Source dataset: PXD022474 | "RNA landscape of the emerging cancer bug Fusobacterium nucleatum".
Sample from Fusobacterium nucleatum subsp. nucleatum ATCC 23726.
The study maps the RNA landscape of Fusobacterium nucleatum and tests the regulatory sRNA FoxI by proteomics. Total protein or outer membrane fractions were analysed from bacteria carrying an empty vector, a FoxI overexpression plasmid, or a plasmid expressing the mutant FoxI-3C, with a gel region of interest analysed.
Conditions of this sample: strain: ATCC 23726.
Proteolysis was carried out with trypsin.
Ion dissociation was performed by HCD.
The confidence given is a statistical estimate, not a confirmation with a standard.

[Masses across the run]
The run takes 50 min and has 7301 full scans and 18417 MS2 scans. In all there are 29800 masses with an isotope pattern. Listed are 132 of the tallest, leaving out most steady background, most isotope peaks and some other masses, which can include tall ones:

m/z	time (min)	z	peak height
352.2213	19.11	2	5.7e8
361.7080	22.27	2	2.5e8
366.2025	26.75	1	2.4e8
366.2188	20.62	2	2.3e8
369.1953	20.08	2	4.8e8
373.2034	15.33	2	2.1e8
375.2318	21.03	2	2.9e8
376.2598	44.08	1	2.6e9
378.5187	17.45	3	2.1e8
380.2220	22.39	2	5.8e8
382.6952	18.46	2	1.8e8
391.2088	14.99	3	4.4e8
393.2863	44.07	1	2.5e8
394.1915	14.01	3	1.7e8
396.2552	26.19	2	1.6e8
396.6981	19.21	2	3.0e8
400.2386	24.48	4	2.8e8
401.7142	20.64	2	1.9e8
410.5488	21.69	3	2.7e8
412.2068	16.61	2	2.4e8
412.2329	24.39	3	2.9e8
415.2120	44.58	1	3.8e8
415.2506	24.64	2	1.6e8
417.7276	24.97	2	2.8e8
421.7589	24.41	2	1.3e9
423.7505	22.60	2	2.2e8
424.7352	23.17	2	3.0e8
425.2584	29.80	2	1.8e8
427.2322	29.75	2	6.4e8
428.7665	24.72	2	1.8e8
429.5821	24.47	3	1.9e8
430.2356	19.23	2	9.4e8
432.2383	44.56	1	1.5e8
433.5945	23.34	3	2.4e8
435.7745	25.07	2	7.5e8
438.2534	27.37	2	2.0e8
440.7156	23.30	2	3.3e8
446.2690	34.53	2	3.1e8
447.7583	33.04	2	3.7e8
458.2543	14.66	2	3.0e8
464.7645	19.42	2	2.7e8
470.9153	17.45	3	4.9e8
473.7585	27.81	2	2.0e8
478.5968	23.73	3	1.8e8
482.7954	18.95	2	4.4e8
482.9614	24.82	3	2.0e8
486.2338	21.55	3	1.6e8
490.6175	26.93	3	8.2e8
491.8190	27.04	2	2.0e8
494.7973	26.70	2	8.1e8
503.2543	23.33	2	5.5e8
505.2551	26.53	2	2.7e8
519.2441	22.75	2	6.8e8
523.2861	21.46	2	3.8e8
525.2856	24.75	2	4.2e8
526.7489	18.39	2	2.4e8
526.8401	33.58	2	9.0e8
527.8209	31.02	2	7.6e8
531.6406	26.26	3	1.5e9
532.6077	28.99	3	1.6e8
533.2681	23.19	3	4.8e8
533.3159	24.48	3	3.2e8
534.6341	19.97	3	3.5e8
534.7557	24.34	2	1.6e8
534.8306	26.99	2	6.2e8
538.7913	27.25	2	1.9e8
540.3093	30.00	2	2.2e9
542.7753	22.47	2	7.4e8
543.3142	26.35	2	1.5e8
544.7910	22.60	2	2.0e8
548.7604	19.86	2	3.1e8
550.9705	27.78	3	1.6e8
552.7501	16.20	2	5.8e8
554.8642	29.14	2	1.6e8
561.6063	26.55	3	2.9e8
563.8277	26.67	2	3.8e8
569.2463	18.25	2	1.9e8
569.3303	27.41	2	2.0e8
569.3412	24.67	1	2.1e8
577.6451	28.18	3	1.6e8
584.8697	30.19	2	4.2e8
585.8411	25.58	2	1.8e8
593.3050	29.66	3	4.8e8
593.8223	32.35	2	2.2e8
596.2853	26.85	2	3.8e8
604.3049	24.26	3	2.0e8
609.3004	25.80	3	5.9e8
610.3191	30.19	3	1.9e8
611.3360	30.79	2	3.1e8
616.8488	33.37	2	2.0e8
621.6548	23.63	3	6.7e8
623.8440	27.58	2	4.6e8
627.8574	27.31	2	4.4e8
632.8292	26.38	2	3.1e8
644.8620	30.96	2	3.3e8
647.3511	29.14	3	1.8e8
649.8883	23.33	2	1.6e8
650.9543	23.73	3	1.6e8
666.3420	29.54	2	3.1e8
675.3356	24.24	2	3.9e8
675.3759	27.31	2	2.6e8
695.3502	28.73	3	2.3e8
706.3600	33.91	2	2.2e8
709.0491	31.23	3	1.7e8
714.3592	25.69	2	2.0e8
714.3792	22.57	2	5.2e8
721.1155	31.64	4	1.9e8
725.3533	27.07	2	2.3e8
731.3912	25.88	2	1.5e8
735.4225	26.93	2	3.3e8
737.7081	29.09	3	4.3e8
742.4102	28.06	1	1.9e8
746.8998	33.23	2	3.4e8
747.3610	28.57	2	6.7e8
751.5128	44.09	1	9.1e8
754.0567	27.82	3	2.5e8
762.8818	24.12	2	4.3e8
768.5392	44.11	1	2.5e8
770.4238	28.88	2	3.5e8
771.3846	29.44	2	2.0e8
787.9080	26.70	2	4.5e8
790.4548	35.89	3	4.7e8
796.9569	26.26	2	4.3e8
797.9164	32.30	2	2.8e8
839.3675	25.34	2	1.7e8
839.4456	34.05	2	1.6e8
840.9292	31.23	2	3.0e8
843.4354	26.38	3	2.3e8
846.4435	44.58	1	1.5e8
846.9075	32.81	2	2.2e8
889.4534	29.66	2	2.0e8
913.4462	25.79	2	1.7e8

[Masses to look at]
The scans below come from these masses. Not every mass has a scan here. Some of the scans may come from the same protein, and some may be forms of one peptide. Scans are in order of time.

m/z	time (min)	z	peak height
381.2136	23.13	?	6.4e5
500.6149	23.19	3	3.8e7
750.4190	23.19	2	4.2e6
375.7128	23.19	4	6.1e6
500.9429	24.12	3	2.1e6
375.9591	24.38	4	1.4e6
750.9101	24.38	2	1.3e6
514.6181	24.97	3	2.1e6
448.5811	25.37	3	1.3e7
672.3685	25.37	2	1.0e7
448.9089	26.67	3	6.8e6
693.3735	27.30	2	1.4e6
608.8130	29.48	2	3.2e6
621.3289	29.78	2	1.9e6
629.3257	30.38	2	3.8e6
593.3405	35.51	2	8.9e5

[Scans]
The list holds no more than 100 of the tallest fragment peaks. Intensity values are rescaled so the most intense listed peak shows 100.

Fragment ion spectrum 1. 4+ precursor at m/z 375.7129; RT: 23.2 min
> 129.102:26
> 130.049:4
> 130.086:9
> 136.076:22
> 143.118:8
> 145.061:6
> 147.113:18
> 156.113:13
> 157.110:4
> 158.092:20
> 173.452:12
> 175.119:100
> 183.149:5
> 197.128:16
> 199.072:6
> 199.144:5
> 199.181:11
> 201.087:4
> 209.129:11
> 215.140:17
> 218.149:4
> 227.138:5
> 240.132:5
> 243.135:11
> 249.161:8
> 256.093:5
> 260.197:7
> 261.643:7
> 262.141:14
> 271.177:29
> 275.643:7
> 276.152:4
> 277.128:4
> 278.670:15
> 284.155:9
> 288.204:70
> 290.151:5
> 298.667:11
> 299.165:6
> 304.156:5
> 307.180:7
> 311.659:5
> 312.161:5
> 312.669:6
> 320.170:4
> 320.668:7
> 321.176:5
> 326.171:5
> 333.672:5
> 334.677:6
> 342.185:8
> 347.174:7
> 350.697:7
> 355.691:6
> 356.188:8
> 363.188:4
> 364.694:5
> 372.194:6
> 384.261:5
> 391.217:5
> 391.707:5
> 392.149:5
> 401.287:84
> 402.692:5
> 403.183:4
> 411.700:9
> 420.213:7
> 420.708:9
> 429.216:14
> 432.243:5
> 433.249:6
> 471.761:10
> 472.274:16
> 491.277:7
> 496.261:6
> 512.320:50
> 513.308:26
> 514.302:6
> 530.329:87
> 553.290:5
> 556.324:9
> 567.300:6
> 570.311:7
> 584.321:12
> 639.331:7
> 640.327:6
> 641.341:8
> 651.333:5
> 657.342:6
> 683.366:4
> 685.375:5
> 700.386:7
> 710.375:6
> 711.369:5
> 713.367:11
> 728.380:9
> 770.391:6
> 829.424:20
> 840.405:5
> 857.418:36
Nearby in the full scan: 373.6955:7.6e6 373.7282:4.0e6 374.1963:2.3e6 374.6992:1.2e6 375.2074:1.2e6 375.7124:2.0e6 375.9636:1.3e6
Candidate: RKNNAESGIELLR 99%
From: Cell division protein FtsZ (ftsZ, D5RBA6)
Peak identities:
int. SG 145.061
y1-H2O 157.110
y1-NH3 158.092
y1 175.119
int. AE 201.087
int. IE-CO 215.140
int. IE 243.135
y2-NH3 271.177
y10 4+ 276.152
b5-NH3 2+ 284.155
y2 288.204
y3-NH3 384.261
y3 401.287
b8-H2O 2+ 420.213
b8-NH3 2+ 420.708
b8 2+ 429.216
b4-NH3 496.261
y4-H2O 512.320
y4-NH3 513.308
y4 530.329
b5-NH3 567.300
b5 584.321
a6 685.375
b6 713.367
a8 829.424
b8-NH3 840.405
b8 857.418

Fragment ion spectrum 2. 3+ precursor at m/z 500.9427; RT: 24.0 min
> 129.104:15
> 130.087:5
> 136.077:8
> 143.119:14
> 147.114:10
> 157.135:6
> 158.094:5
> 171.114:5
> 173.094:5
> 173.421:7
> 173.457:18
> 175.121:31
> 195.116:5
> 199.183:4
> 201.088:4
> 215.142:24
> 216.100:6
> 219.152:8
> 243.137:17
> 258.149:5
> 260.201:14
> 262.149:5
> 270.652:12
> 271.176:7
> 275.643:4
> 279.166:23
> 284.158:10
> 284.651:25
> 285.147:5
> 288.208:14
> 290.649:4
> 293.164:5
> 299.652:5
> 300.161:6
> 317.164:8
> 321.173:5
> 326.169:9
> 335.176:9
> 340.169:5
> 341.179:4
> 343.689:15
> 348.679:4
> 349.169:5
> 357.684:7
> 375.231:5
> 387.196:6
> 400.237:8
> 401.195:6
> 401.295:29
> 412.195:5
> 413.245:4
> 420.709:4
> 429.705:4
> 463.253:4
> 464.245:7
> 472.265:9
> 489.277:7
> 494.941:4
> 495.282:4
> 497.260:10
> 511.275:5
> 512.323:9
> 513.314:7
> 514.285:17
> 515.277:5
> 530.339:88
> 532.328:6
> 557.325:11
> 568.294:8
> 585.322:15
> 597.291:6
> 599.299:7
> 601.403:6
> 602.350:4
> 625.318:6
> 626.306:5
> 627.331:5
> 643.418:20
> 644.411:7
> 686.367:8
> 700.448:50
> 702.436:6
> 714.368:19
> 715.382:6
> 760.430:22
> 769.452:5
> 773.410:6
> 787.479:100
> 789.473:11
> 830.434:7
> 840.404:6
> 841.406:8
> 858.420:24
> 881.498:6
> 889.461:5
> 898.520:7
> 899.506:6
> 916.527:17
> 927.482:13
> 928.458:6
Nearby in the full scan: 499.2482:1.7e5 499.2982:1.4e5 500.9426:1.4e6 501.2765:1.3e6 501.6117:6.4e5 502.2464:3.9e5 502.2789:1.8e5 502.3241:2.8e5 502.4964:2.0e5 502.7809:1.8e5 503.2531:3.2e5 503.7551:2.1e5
Against scan 1, this peptide measures about 0.98 Da heavier. Recurring here: scan 1's y1, y2, y3 and y4. Shifted by that mass: scan 1's b8 to 858.420.
Candidate: RKN(deam)NAESGIELLR 60%; or R(cit)KNNAESGIELLR 15%
From: Cell division protein FtsZ (ftsZ, D5RBA6), if the peptide is right
Peak identities under the best match:
int. GI-CO 143.119
y1-NH3 158.094
int. GI 171.114
y1 175.121
int. IE-CO 215.142
int. IE 243.137
int. SGI 258.149
y2-NH3 271.176
b5-H2O 2+ 284.158
b5-NH3 2+ 284.651
y2 288.208
b5 2+ 293.164
int. GIE 300.161
b6-H2O 2+ 348.679
b6-NH3 2+ 349.169
b6 2+ 357.684
int. ESGI 387.196
b3 400.237
y3 401.295
int. GIEL 413.245
b8-H2O 2+ 420.709
precursor-H2O 3+ 494.941
precursor-NH3 3+ 495.282
b4-NH3 497.260
y4-H2O 512.323
y4-NH3 513.314
b4 514.285
y4 530.339
a5 557.325
b5-NH3 568.294
b5 585.322
y5 643.418
a6 686.367
y6 700.448
b6 714.368
y7 787.479
b8-H2O 840.404
b8-NH3 841.406
b8 858.420
y8-H2O 898.520
y8-NH3 899.506
y8 916.527

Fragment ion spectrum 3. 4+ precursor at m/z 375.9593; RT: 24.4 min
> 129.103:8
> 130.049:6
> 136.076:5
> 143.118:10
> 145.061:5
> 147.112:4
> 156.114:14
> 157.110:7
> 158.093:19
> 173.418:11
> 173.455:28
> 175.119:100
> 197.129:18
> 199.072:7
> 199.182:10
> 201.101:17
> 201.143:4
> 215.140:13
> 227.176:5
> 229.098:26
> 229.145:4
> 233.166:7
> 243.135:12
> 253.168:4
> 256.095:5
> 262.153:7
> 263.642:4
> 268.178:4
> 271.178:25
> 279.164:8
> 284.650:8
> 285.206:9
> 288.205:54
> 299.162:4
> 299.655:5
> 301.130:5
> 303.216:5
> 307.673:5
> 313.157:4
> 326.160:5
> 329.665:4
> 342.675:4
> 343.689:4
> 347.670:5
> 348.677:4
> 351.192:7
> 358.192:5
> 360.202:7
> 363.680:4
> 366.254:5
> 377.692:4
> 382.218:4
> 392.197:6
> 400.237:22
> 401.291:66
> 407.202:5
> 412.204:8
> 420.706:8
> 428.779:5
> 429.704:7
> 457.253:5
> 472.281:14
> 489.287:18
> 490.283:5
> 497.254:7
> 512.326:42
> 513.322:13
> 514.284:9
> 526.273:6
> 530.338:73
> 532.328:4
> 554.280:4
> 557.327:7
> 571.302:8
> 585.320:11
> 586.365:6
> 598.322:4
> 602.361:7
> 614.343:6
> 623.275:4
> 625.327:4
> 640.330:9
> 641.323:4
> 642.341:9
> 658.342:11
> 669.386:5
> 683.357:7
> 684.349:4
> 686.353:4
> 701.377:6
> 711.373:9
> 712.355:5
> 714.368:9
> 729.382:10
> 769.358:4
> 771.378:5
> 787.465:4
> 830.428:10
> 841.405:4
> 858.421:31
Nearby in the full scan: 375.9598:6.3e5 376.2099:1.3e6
Compared with scan 1, this peptide measures about 0.99 Da heavier. Recurring here: scan 1's y1, y2, y3 and y4. Moved by the same mass, divided by the ion's charge: that scan's b5 to 585.320, b6 to 714.368, b8 to 858.421, b8 2+ to 429.704.
Candidate: RKN(deam)NAESGIELLR 80%; or RKNN(deam)AESGIELLR 20%
From: Cell division protein FtsZ (ftsZ, D5RBA6)
Peak identities under the best match:
int. SG 145.061
y1-H2O 157.110
y1-NH3 158.093
y1 175.119
int. LL-CO 199.182
y3 2+ 201.143
int. IE-CO 215.140
int. LL 227.176
int. IE 243.135
b2-NH3 268.178
y2-NH3 271.178
b5-NH3 2+ 284.650
b2 285.206
y2 288.205
b6-H2O 2+ 348.677
b3-H2O 382.218
b7-H2O 2+ 392.197
b3 400.237
y3 401.291
b8-H2O 2+ 420.706
b8 2+ 429.704
b4-NH3 497.254
y4-H2O 512.326
b4 514.284
y4 530.338
b5 585.320
b11-H2O 2+ 598.322
b6 714.368
y7 787.465
b8-NH3 841.405
b8 858.421

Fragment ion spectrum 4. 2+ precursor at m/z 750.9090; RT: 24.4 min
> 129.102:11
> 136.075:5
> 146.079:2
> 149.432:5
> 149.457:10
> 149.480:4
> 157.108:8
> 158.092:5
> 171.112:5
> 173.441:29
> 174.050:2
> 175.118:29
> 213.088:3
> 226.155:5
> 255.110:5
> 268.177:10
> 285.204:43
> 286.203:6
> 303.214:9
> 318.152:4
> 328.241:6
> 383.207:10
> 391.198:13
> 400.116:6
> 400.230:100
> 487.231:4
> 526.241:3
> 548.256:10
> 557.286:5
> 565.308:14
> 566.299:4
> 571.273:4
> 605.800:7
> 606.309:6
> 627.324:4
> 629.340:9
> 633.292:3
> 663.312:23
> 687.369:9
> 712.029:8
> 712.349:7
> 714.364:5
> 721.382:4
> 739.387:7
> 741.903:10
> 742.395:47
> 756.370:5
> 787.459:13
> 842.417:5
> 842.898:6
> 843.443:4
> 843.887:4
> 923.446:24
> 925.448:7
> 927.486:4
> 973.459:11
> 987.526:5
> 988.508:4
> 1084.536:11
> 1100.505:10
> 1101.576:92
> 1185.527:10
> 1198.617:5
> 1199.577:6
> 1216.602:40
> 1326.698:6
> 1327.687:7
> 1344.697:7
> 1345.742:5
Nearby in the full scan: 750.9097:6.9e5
Candidate: RKN(deam)NAESGIELLR 30%
From: Cell division protein FtsZ (ftsZ, D5RBA6), if the peptide is right
Peak identities:
y1-H2O 157.108
y1-NH3 158.092
int. GI 171.112
y1 175.118
b2-NH3 268.177
b2 285.204
b3-NH3 383.207
b3 400.230
b6 714.364
precursor-H2O 2+ 741.903
precursor-NH3 2+ 742.395
y7 787.459
y10 1101.576
y11-H2O 1198.617
y11-NH3 1199.577
y11 1216.602
b12 1326.698
y12-NH3 1327.687
y12 1344.697

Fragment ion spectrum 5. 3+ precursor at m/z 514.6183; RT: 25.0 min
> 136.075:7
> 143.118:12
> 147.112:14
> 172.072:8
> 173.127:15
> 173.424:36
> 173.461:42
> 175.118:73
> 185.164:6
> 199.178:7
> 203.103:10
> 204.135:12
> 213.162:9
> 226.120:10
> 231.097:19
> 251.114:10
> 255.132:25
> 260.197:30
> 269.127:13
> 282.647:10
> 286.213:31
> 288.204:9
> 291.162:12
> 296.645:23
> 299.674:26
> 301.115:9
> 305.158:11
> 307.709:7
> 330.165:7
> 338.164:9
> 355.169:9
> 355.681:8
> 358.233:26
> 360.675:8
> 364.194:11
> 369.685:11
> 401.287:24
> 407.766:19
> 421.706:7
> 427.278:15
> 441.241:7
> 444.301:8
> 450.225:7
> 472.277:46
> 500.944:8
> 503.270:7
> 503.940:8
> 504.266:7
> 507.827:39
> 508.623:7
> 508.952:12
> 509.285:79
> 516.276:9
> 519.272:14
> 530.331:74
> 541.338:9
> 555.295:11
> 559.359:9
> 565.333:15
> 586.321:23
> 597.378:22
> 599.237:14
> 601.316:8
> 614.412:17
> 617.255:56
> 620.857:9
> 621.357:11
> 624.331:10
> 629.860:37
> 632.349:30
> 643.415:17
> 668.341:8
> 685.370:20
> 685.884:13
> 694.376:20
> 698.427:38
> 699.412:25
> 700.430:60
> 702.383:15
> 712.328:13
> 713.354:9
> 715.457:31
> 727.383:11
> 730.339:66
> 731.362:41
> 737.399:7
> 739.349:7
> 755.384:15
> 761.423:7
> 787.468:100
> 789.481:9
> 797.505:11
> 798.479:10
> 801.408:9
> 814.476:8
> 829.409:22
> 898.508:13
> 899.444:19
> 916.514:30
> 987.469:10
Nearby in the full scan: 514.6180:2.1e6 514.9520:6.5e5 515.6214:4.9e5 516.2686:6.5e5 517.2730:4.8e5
Compared with scan 1, the neutral mass is about 42.01 Da heavier. Shared peaks include that scan's y1, y2, y3 and y4. Shifted by that mass, divided by the ion's charge: that scan's b6 to 755.384, b8 to 899.444, b8 2+ to 450.225.
Candidate: (ac)-RKNNAESGIELLR 55%
From: Cell division protein FtsZ (ftsZ, D5RBA6), if the peptide is right
Peak identities:
y1 175.118
y2 288.204
b5-NH3 2+ 305.158
b6-NH3 2+ 369.685
y3 401.287
b7 2+ 421.706
b8 2+ 450.225
precursor-H2O 3+ 508.623
precursor-NH3 3+ 508.952
y4 530.331
b4 555.295
y5 643.415
y6 700.430
a6 727.383
b6 755.384
y7 787.468
y8-H2O 898.508
b8 899.444
y8 916.514

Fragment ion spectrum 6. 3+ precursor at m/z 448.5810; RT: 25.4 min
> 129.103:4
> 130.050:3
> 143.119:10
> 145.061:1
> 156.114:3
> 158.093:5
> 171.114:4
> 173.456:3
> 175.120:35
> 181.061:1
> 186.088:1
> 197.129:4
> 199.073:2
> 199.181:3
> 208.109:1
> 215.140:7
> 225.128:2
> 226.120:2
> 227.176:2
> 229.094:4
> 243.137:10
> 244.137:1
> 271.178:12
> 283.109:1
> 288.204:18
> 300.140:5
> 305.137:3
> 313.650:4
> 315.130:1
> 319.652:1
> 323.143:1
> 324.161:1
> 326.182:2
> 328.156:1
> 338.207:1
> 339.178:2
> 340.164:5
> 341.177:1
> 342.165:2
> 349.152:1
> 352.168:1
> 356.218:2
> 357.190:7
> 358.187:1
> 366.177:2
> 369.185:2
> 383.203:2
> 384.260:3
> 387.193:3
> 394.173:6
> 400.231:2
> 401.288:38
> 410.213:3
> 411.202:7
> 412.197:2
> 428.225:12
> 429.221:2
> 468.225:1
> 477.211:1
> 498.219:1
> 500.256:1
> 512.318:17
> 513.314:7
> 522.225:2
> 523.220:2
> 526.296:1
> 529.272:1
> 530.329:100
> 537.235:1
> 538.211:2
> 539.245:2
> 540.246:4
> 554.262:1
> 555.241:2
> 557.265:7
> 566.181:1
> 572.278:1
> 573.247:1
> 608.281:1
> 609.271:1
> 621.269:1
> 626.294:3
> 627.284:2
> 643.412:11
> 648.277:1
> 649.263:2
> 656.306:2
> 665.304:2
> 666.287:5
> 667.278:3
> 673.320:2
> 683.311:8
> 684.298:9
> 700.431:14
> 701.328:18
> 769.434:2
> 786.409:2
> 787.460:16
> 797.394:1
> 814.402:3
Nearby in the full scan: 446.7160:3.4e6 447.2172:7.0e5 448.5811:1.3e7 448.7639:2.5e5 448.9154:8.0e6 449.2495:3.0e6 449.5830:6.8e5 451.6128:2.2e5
Against scan 1, the neutral mass is about 156.10 Da lighter. Shared peaks include scan 1's y1, y2, y3 and y4. Moved by the same mass: that scan's b5 to 428.225 (b4 here), b6 to 557.265 (b5 here), b8 to 701.328 (b7 here).
Candidate: KNNAESGIELLR 99%
From: Cell division protein FtsZ (ftsZ, D5RBA6)
Peak identities:
int. GI-CO 143.119
int. SG 145.061
y1-NH3 158.093
int. GI 171.114
y1 175.120
int. NA 186.088
int. LL-CO 199.181
b2-NH3 226.120
int. LL 227.176
int. NN 229.094
y2-NH3 271.178
y2 288.204
b6-H2O 2+ 313.650
int. NAE 315.130
int. IEL-H2O 338.207
b3-H2O 339.178
b3-NH3 340.164
b7-H2O 2+ 342.165
int. IEL 356.218
b3 357.190
y3-NH3 384.260
a4 400.231
y3 401.288
b4-H2O 410.213
b4-NH3 411.202
b4 428.225
y4-H2O 512.318
a5 529.272
y4 530.329
b5-NH3 540.246
b5 557.265
b6-H2O 626.294
b6-NH3 627.284
y5 643.412
b7-H2O 683.311
b7-NH3 684.298
y6 700.431
b7 701.328
a8 786.409
y7 787.460
b8-NH3 797.394
b8 814.402

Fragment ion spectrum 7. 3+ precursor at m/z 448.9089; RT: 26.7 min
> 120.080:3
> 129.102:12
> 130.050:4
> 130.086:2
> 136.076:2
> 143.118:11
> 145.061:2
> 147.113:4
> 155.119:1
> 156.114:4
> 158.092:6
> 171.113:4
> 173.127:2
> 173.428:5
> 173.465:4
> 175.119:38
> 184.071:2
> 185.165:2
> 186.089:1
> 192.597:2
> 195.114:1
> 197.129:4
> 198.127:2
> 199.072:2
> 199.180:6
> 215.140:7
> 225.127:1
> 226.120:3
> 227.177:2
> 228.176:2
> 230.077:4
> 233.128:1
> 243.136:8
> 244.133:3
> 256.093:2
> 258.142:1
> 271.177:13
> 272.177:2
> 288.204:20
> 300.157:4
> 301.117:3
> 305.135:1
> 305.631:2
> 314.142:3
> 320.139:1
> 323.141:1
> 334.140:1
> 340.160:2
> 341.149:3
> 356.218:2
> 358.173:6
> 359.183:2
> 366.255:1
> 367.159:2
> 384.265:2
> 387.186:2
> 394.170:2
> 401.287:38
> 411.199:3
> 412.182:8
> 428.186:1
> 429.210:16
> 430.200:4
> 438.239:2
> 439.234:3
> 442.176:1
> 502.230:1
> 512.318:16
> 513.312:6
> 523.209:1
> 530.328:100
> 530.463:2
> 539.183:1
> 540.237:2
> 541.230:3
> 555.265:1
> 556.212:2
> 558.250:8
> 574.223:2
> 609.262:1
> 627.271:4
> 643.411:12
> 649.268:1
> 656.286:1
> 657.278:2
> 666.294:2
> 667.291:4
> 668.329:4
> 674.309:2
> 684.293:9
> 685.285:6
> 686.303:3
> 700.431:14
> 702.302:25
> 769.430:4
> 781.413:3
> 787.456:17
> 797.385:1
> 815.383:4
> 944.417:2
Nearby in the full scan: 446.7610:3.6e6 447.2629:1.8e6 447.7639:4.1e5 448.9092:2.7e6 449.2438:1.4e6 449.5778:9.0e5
Against scan 6, the neutral mass is about 0.98 Da heavier. Recurring here: that scan's y1, y2, y3, y4, y5, y6 and y7. Moved by the same mass: that scan's b3 to 358.173, b4 to 429.210, b5 to 558.250, b7 to 702.302, b8 to 815.383.
Candidate: KN(deam)NAESGIELLR 70%; or KNN(deam)AESGIELLR 30%
From: Cell division protein FtsZ (ftsZ, D5RBA6)
Peak identities under the best match:
int. GI-CO 143.118
int. SG 145.061
y1-NH3 158.092
int. GI 171.113
y1 175.119
int. NA 186.089
int. LL-CO 199.180
b2-H2O 226.120
int. LL 227.177
int. N(deam)N 230.077
b2 244.133
int. SGI 258.142
y2-NH3 271.177
y2 288.204
int. GIE 300.157
b6-H2O 2+ 314.142
b6 2+ 323.141
b3-H2O 340.160
b3-NH3 341.149
int. IEL 356.218
b3 358.173
y3-NH3 384.265
int. ESGI 387.186
y3 401.287
b4-H2O 411.199
b4-NH3 412.182
b4 429.210
y4-H2O 512.318
y4-NH3 513.312
y4 530.328
b5-H2O 540.237
b5-NH3 541.230
b5 558.250
b6-H2O 627.271
y5 643.411
a7 674.309
b7-H2O 684.293
b7-NH3 685.285
y6 700.431
b7 702.302
y7 787.456
b8-H2O 797.385
b8 815.383
b9 944.417

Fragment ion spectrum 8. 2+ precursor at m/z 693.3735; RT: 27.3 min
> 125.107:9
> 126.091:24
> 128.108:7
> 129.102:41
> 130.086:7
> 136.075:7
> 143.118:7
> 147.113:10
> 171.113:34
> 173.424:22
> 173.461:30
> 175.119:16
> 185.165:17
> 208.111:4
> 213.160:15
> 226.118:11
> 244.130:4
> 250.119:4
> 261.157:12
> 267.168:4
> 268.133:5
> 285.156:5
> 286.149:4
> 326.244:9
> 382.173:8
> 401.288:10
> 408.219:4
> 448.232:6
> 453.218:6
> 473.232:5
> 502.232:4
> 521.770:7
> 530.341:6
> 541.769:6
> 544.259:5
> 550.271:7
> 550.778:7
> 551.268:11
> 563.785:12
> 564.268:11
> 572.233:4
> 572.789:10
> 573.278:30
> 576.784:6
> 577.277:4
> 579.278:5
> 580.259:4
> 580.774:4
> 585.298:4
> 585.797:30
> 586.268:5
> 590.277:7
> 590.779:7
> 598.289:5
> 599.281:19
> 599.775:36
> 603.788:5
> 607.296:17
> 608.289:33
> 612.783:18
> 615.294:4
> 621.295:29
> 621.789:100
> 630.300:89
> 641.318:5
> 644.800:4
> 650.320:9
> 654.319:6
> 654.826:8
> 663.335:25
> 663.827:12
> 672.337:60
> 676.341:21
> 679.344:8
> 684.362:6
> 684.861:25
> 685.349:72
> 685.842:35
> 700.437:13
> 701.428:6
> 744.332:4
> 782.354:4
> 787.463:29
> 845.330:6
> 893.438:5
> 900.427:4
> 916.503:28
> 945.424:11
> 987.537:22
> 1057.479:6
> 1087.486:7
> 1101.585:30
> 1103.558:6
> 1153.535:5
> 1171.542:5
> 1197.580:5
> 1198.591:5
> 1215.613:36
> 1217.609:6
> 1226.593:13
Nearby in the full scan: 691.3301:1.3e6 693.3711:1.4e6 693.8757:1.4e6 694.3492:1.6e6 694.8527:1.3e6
Against scan 6, the neutral mass is about 42.01 Da heavier. Shared peaks include that scan's y1, y3, y6 and y7. Moved by the same mass: scan 6's b5 to 599.281.
Candidate: (ac)-KNNAESGIELLR 85%
From: Cell division protein FtsZ (ftsZ, D5RBA6)
Peak identities:
a1 143.118
b1 171.113
y1 175.119
b2-NH3 268.133
b2 285.156
b3-NH3 382.173
y3 401.288
b4-NH3 453.218
b5 599.281
precursor-H2O 2+ 684.362
precursor-NH3 2+ 684.861
y6 700.437
y7 787.463
y8 916.503
y9 987.537
y10 1101.585
y11-NH3 1198.591
y11 1215.613

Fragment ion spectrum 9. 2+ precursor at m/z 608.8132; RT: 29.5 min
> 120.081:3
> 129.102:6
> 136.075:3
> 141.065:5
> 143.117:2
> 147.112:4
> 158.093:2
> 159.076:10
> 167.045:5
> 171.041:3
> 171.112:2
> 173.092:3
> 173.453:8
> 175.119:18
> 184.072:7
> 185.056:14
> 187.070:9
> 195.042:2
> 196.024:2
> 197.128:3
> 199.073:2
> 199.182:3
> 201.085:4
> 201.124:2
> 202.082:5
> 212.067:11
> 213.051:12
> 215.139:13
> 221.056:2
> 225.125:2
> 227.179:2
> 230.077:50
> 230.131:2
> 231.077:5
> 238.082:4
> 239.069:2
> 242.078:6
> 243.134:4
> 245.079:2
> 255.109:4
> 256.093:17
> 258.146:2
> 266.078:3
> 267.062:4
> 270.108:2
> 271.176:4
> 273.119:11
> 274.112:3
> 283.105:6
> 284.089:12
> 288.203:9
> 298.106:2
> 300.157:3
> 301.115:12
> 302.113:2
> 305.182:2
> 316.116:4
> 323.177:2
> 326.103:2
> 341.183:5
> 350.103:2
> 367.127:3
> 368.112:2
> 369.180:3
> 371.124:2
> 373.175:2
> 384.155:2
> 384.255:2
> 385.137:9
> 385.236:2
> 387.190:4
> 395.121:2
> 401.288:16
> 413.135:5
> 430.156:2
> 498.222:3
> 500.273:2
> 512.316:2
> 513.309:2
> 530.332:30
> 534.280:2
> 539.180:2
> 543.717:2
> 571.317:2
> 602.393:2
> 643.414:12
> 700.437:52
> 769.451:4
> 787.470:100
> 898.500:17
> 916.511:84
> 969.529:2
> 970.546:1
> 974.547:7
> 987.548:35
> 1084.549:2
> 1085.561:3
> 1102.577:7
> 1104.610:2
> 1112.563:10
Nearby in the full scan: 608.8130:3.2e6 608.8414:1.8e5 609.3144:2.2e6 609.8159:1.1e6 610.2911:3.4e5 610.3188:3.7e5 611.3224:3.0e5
Against scan 6, this peptide measures about 127.11 Da lighter. The peaks in common include scan 6's y1, y2, y3, y4, y5, y6 and y7. Shifted by that mass: that scan's b3 to 230.077 (b2 here), b4 to 301.115 (b3 here), b5 to 430.156 (b4 here).
Candidate: NN(deam)AESGIELLR 80%; or N(deam)NAESGIELLR 20%
From: Cell division protein FtsZ (ftsZ, D5RBA6)
Peak identities under the best match:
int. GI-CO 143.117
y1-NH3 158.093
int. N(deam)A-CO 159.076
int. GI 171.112
int. AE-CO 173.092
y1 175.119
int. N(deam)A 187.070
int. AE 201.085
a2 202.082
b2-H2O 212.067
b2-NH3 213.051
int. IE-CO 215.139
int. IE-H2O 225.125
b2 230.077
int. IE 243.134
int. SGI 258.146
y2-NH3 271.176
a3 273.119
b3-H2O 283.105
b3-NH3 284.089
y2 288.203
int. N(deam)AE-H2O 298.106
int. GIE 300.157
b3 301.115
int. N(deam)AE 316.116
y7-H2O 2+ 385.236
int. ESGI 387.190
y3 401.288
b4-NH3 413.135
b4 430.156
y4-H2O 512.316
y4-NH3 513.309
y4 530.332
y5 643.414
y6 700.437
y7-H2O 769.451
y7 787.470
y8-H2O 898.500
y8 916.511
y9-H2O 969.529
y9 987.548
y10 1102.577

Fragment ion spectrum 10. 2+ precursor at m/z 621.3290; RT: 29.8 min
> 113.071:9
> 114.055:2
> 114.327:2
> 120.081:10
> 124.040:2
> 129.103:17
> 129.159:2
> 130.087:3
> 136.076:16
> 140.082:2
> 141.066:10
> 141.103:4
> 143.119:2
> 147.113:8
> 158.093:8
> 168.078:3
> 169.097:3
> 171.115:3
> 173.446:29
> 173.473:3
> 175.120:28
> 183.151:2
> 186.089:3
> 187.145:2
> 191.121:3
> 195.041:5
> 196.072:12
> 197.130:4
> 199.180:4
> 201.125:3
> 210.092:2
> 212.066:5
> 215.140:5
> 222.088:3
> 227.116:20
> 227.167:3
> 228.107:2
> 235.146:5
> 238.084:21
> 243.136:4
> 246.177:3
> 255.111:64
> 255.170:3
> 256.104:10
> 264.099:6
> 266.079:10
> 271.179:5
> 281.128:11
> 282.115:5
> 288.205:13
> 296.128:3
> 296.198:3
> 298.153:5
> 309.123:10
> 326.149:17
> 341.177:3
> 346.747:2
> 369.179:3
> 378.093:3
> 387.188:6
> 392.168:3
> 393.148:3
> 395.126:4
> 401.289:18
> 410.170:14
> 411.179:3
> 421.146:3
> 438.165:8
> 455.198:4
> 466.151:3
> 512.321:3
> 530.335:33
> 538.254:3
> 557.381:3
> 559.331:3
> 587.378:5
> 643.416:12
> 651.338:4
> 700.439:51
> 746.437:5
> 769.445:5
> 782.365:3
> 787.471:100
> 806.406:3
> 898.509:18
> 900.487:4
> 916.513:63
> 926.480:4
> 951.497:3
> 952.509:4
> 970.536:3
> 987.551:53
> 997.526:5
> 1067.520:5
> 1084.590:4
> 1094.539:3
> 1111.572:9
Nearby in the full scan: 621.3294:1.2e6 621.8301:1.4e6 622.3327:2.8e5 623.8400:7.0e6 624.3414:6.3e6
Compared with scan 6, the neutral mass is about 102.08 Da lighter. Recurring here: scan 6's y1, y2, y3, y4, y5, y6 and y7. Shifted by that mass: that scan's b3 to 255.111 (b2 here), b4 to 326.149 (b3 here).
Candidate: (+26)-NNAESGIELLR 80%
From: Cell division protein FtsZ (ftsZ, D5RBA6), if the peptide is right
Peak identities:
a1 113.071
b1 141.066
int. GI-CO 143.119
y1-NH3 158.093
int. GI 171.115
y1 175.120
int. NA 186.089
int. IE-CO 215.140
a2 227.116
b2-NH3 238.084
int. IE 243.136
b2 255.111
y2-NH3 271.179
y2 288.205
a3 298.153
b3-NH3 309.123
b3 326.149
int. ESGI 387.188
y3 401.289
b4-NH3 438.165
y4-H2O 512.321
y4 530.335
y5 643.416
y6 700.439
y7 787.471
y8-H2O 898.509
y8 916.513
y9 987.551

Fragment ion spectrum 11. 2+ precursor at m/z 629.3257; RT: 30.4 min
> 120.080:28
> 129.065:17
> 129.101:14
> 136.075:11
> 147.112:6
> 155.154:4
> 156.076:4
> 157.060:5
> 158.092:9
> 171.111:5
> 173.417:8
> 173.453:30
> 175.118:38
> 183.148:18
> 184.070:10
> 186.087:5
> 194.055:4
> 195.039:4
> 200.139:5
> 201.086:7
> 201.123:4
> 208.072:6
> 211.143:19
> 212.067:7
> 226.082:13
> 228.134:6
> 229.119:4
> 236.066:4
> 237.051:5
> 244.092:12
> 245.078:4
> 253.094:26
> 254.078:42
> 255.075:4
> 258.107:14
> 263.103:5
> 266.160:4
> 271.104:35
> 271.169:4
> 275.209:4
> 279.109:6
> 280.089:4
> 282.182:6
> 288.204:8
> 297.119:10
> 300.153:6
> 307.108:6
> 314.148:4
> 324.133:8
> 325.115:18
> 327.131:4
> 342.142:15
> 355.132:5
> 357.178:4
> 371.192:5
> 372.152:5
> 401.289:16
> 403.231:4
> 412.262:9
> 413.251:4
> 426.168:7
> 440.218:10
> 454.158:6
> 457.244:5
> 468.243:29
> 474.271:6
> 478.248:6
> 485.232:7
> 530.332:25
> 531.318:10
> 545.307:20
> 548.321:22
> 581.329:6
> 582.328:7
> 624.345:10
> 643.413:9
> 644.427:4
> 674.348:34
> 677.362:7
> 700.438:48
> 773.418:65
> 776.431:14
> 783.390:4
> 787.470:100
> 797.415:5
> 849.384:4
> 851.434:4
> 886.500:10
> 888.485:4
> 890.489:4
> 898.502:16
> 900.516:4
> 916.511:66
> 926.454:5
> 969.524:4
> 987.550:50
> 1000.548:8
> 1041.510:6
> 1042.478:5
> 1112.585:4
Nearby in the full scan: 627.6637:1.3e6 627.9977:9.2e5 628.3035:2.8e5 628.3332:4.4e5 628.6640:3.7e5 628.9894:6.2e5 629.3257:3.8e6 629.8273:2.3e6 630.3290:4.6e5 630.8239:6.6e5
Candidate: (ac)-NNAESGIELLR 45%
From: Cell division protein FtsZ (ftsZ, D5RBA6), if the peptide is right
Peak identities:
a1 129.065
b1 157.060
y1-NH3 158.092
int. GI 171.111
y1 175.118
int. NA 186.087
int. AE 201.086
b2-H2O 253.094
b2-NH3 254.078
b2 271.104
y2 288.204
a3 314.148
b3-H2O 324.133
b3-NH3 325.115
b3 342.142
y3 401.289
b4-NH3 454.158
y4 530.332
y5 643.413
y6 700.438
y7 787.470
y8-H2O 898.502
y8 916.511
y9 987.550

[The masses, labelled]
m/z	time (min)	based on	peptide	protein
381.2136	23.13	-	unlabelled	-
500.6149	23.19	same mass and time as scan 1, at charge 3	RKNNAESGIELLR	ftsZ
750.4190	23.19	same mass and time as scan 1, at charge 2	RKNNAESGIELLR	ftsZ
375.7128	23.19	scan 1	RKNNAESGIELLR	ftsZ
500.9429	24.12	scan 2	RKN(deam)NAESGIELLR (uncertain)	ftsZ, if the peptide is right
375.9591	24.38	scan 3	RKN(deam)NAESGIELLR (site uncertain)	ftsZ
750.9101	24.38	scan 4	RKN(deam)NAESGIELLR (only a guess)	ftsZ, if the peptide is right
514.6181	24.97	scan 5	(ac)-RKNNAESGIELLR (uncertain)	ftsZ, if the peptide is right
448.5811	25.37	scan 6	KNNAESGIELLR	ftsZ
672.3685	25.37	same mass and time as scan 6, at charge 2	KNNAESGIELLR	ftsZ
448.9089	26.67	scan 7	KN(deam)NAESGIELLR (site uncertain)	ftsZ
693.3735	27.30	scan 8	(ac)-KNNAESGIELLR	ftsZ
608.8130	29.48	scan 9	NN(deam)AESGIELLR (site uncertain)	ftsZ
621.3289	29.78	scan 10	(+26)-NNAESGIELLR (uncertain)	ftsZ, if the peptide is right
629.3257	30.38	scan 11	(ac)-NNAESGIELLR (only a guess)	ftsZ, if the peptide is right
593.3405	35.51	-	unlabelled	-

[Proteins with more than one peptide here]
- Scans 1, 3, 6, 7, 8 and 9: 3 peptides of Cell division protein FtsZ (ftsZ, D5RBA6). These scans cover residues 140-152 of its 360 residues. Scans 2, 4, 5, 10 and 11 may belong here too.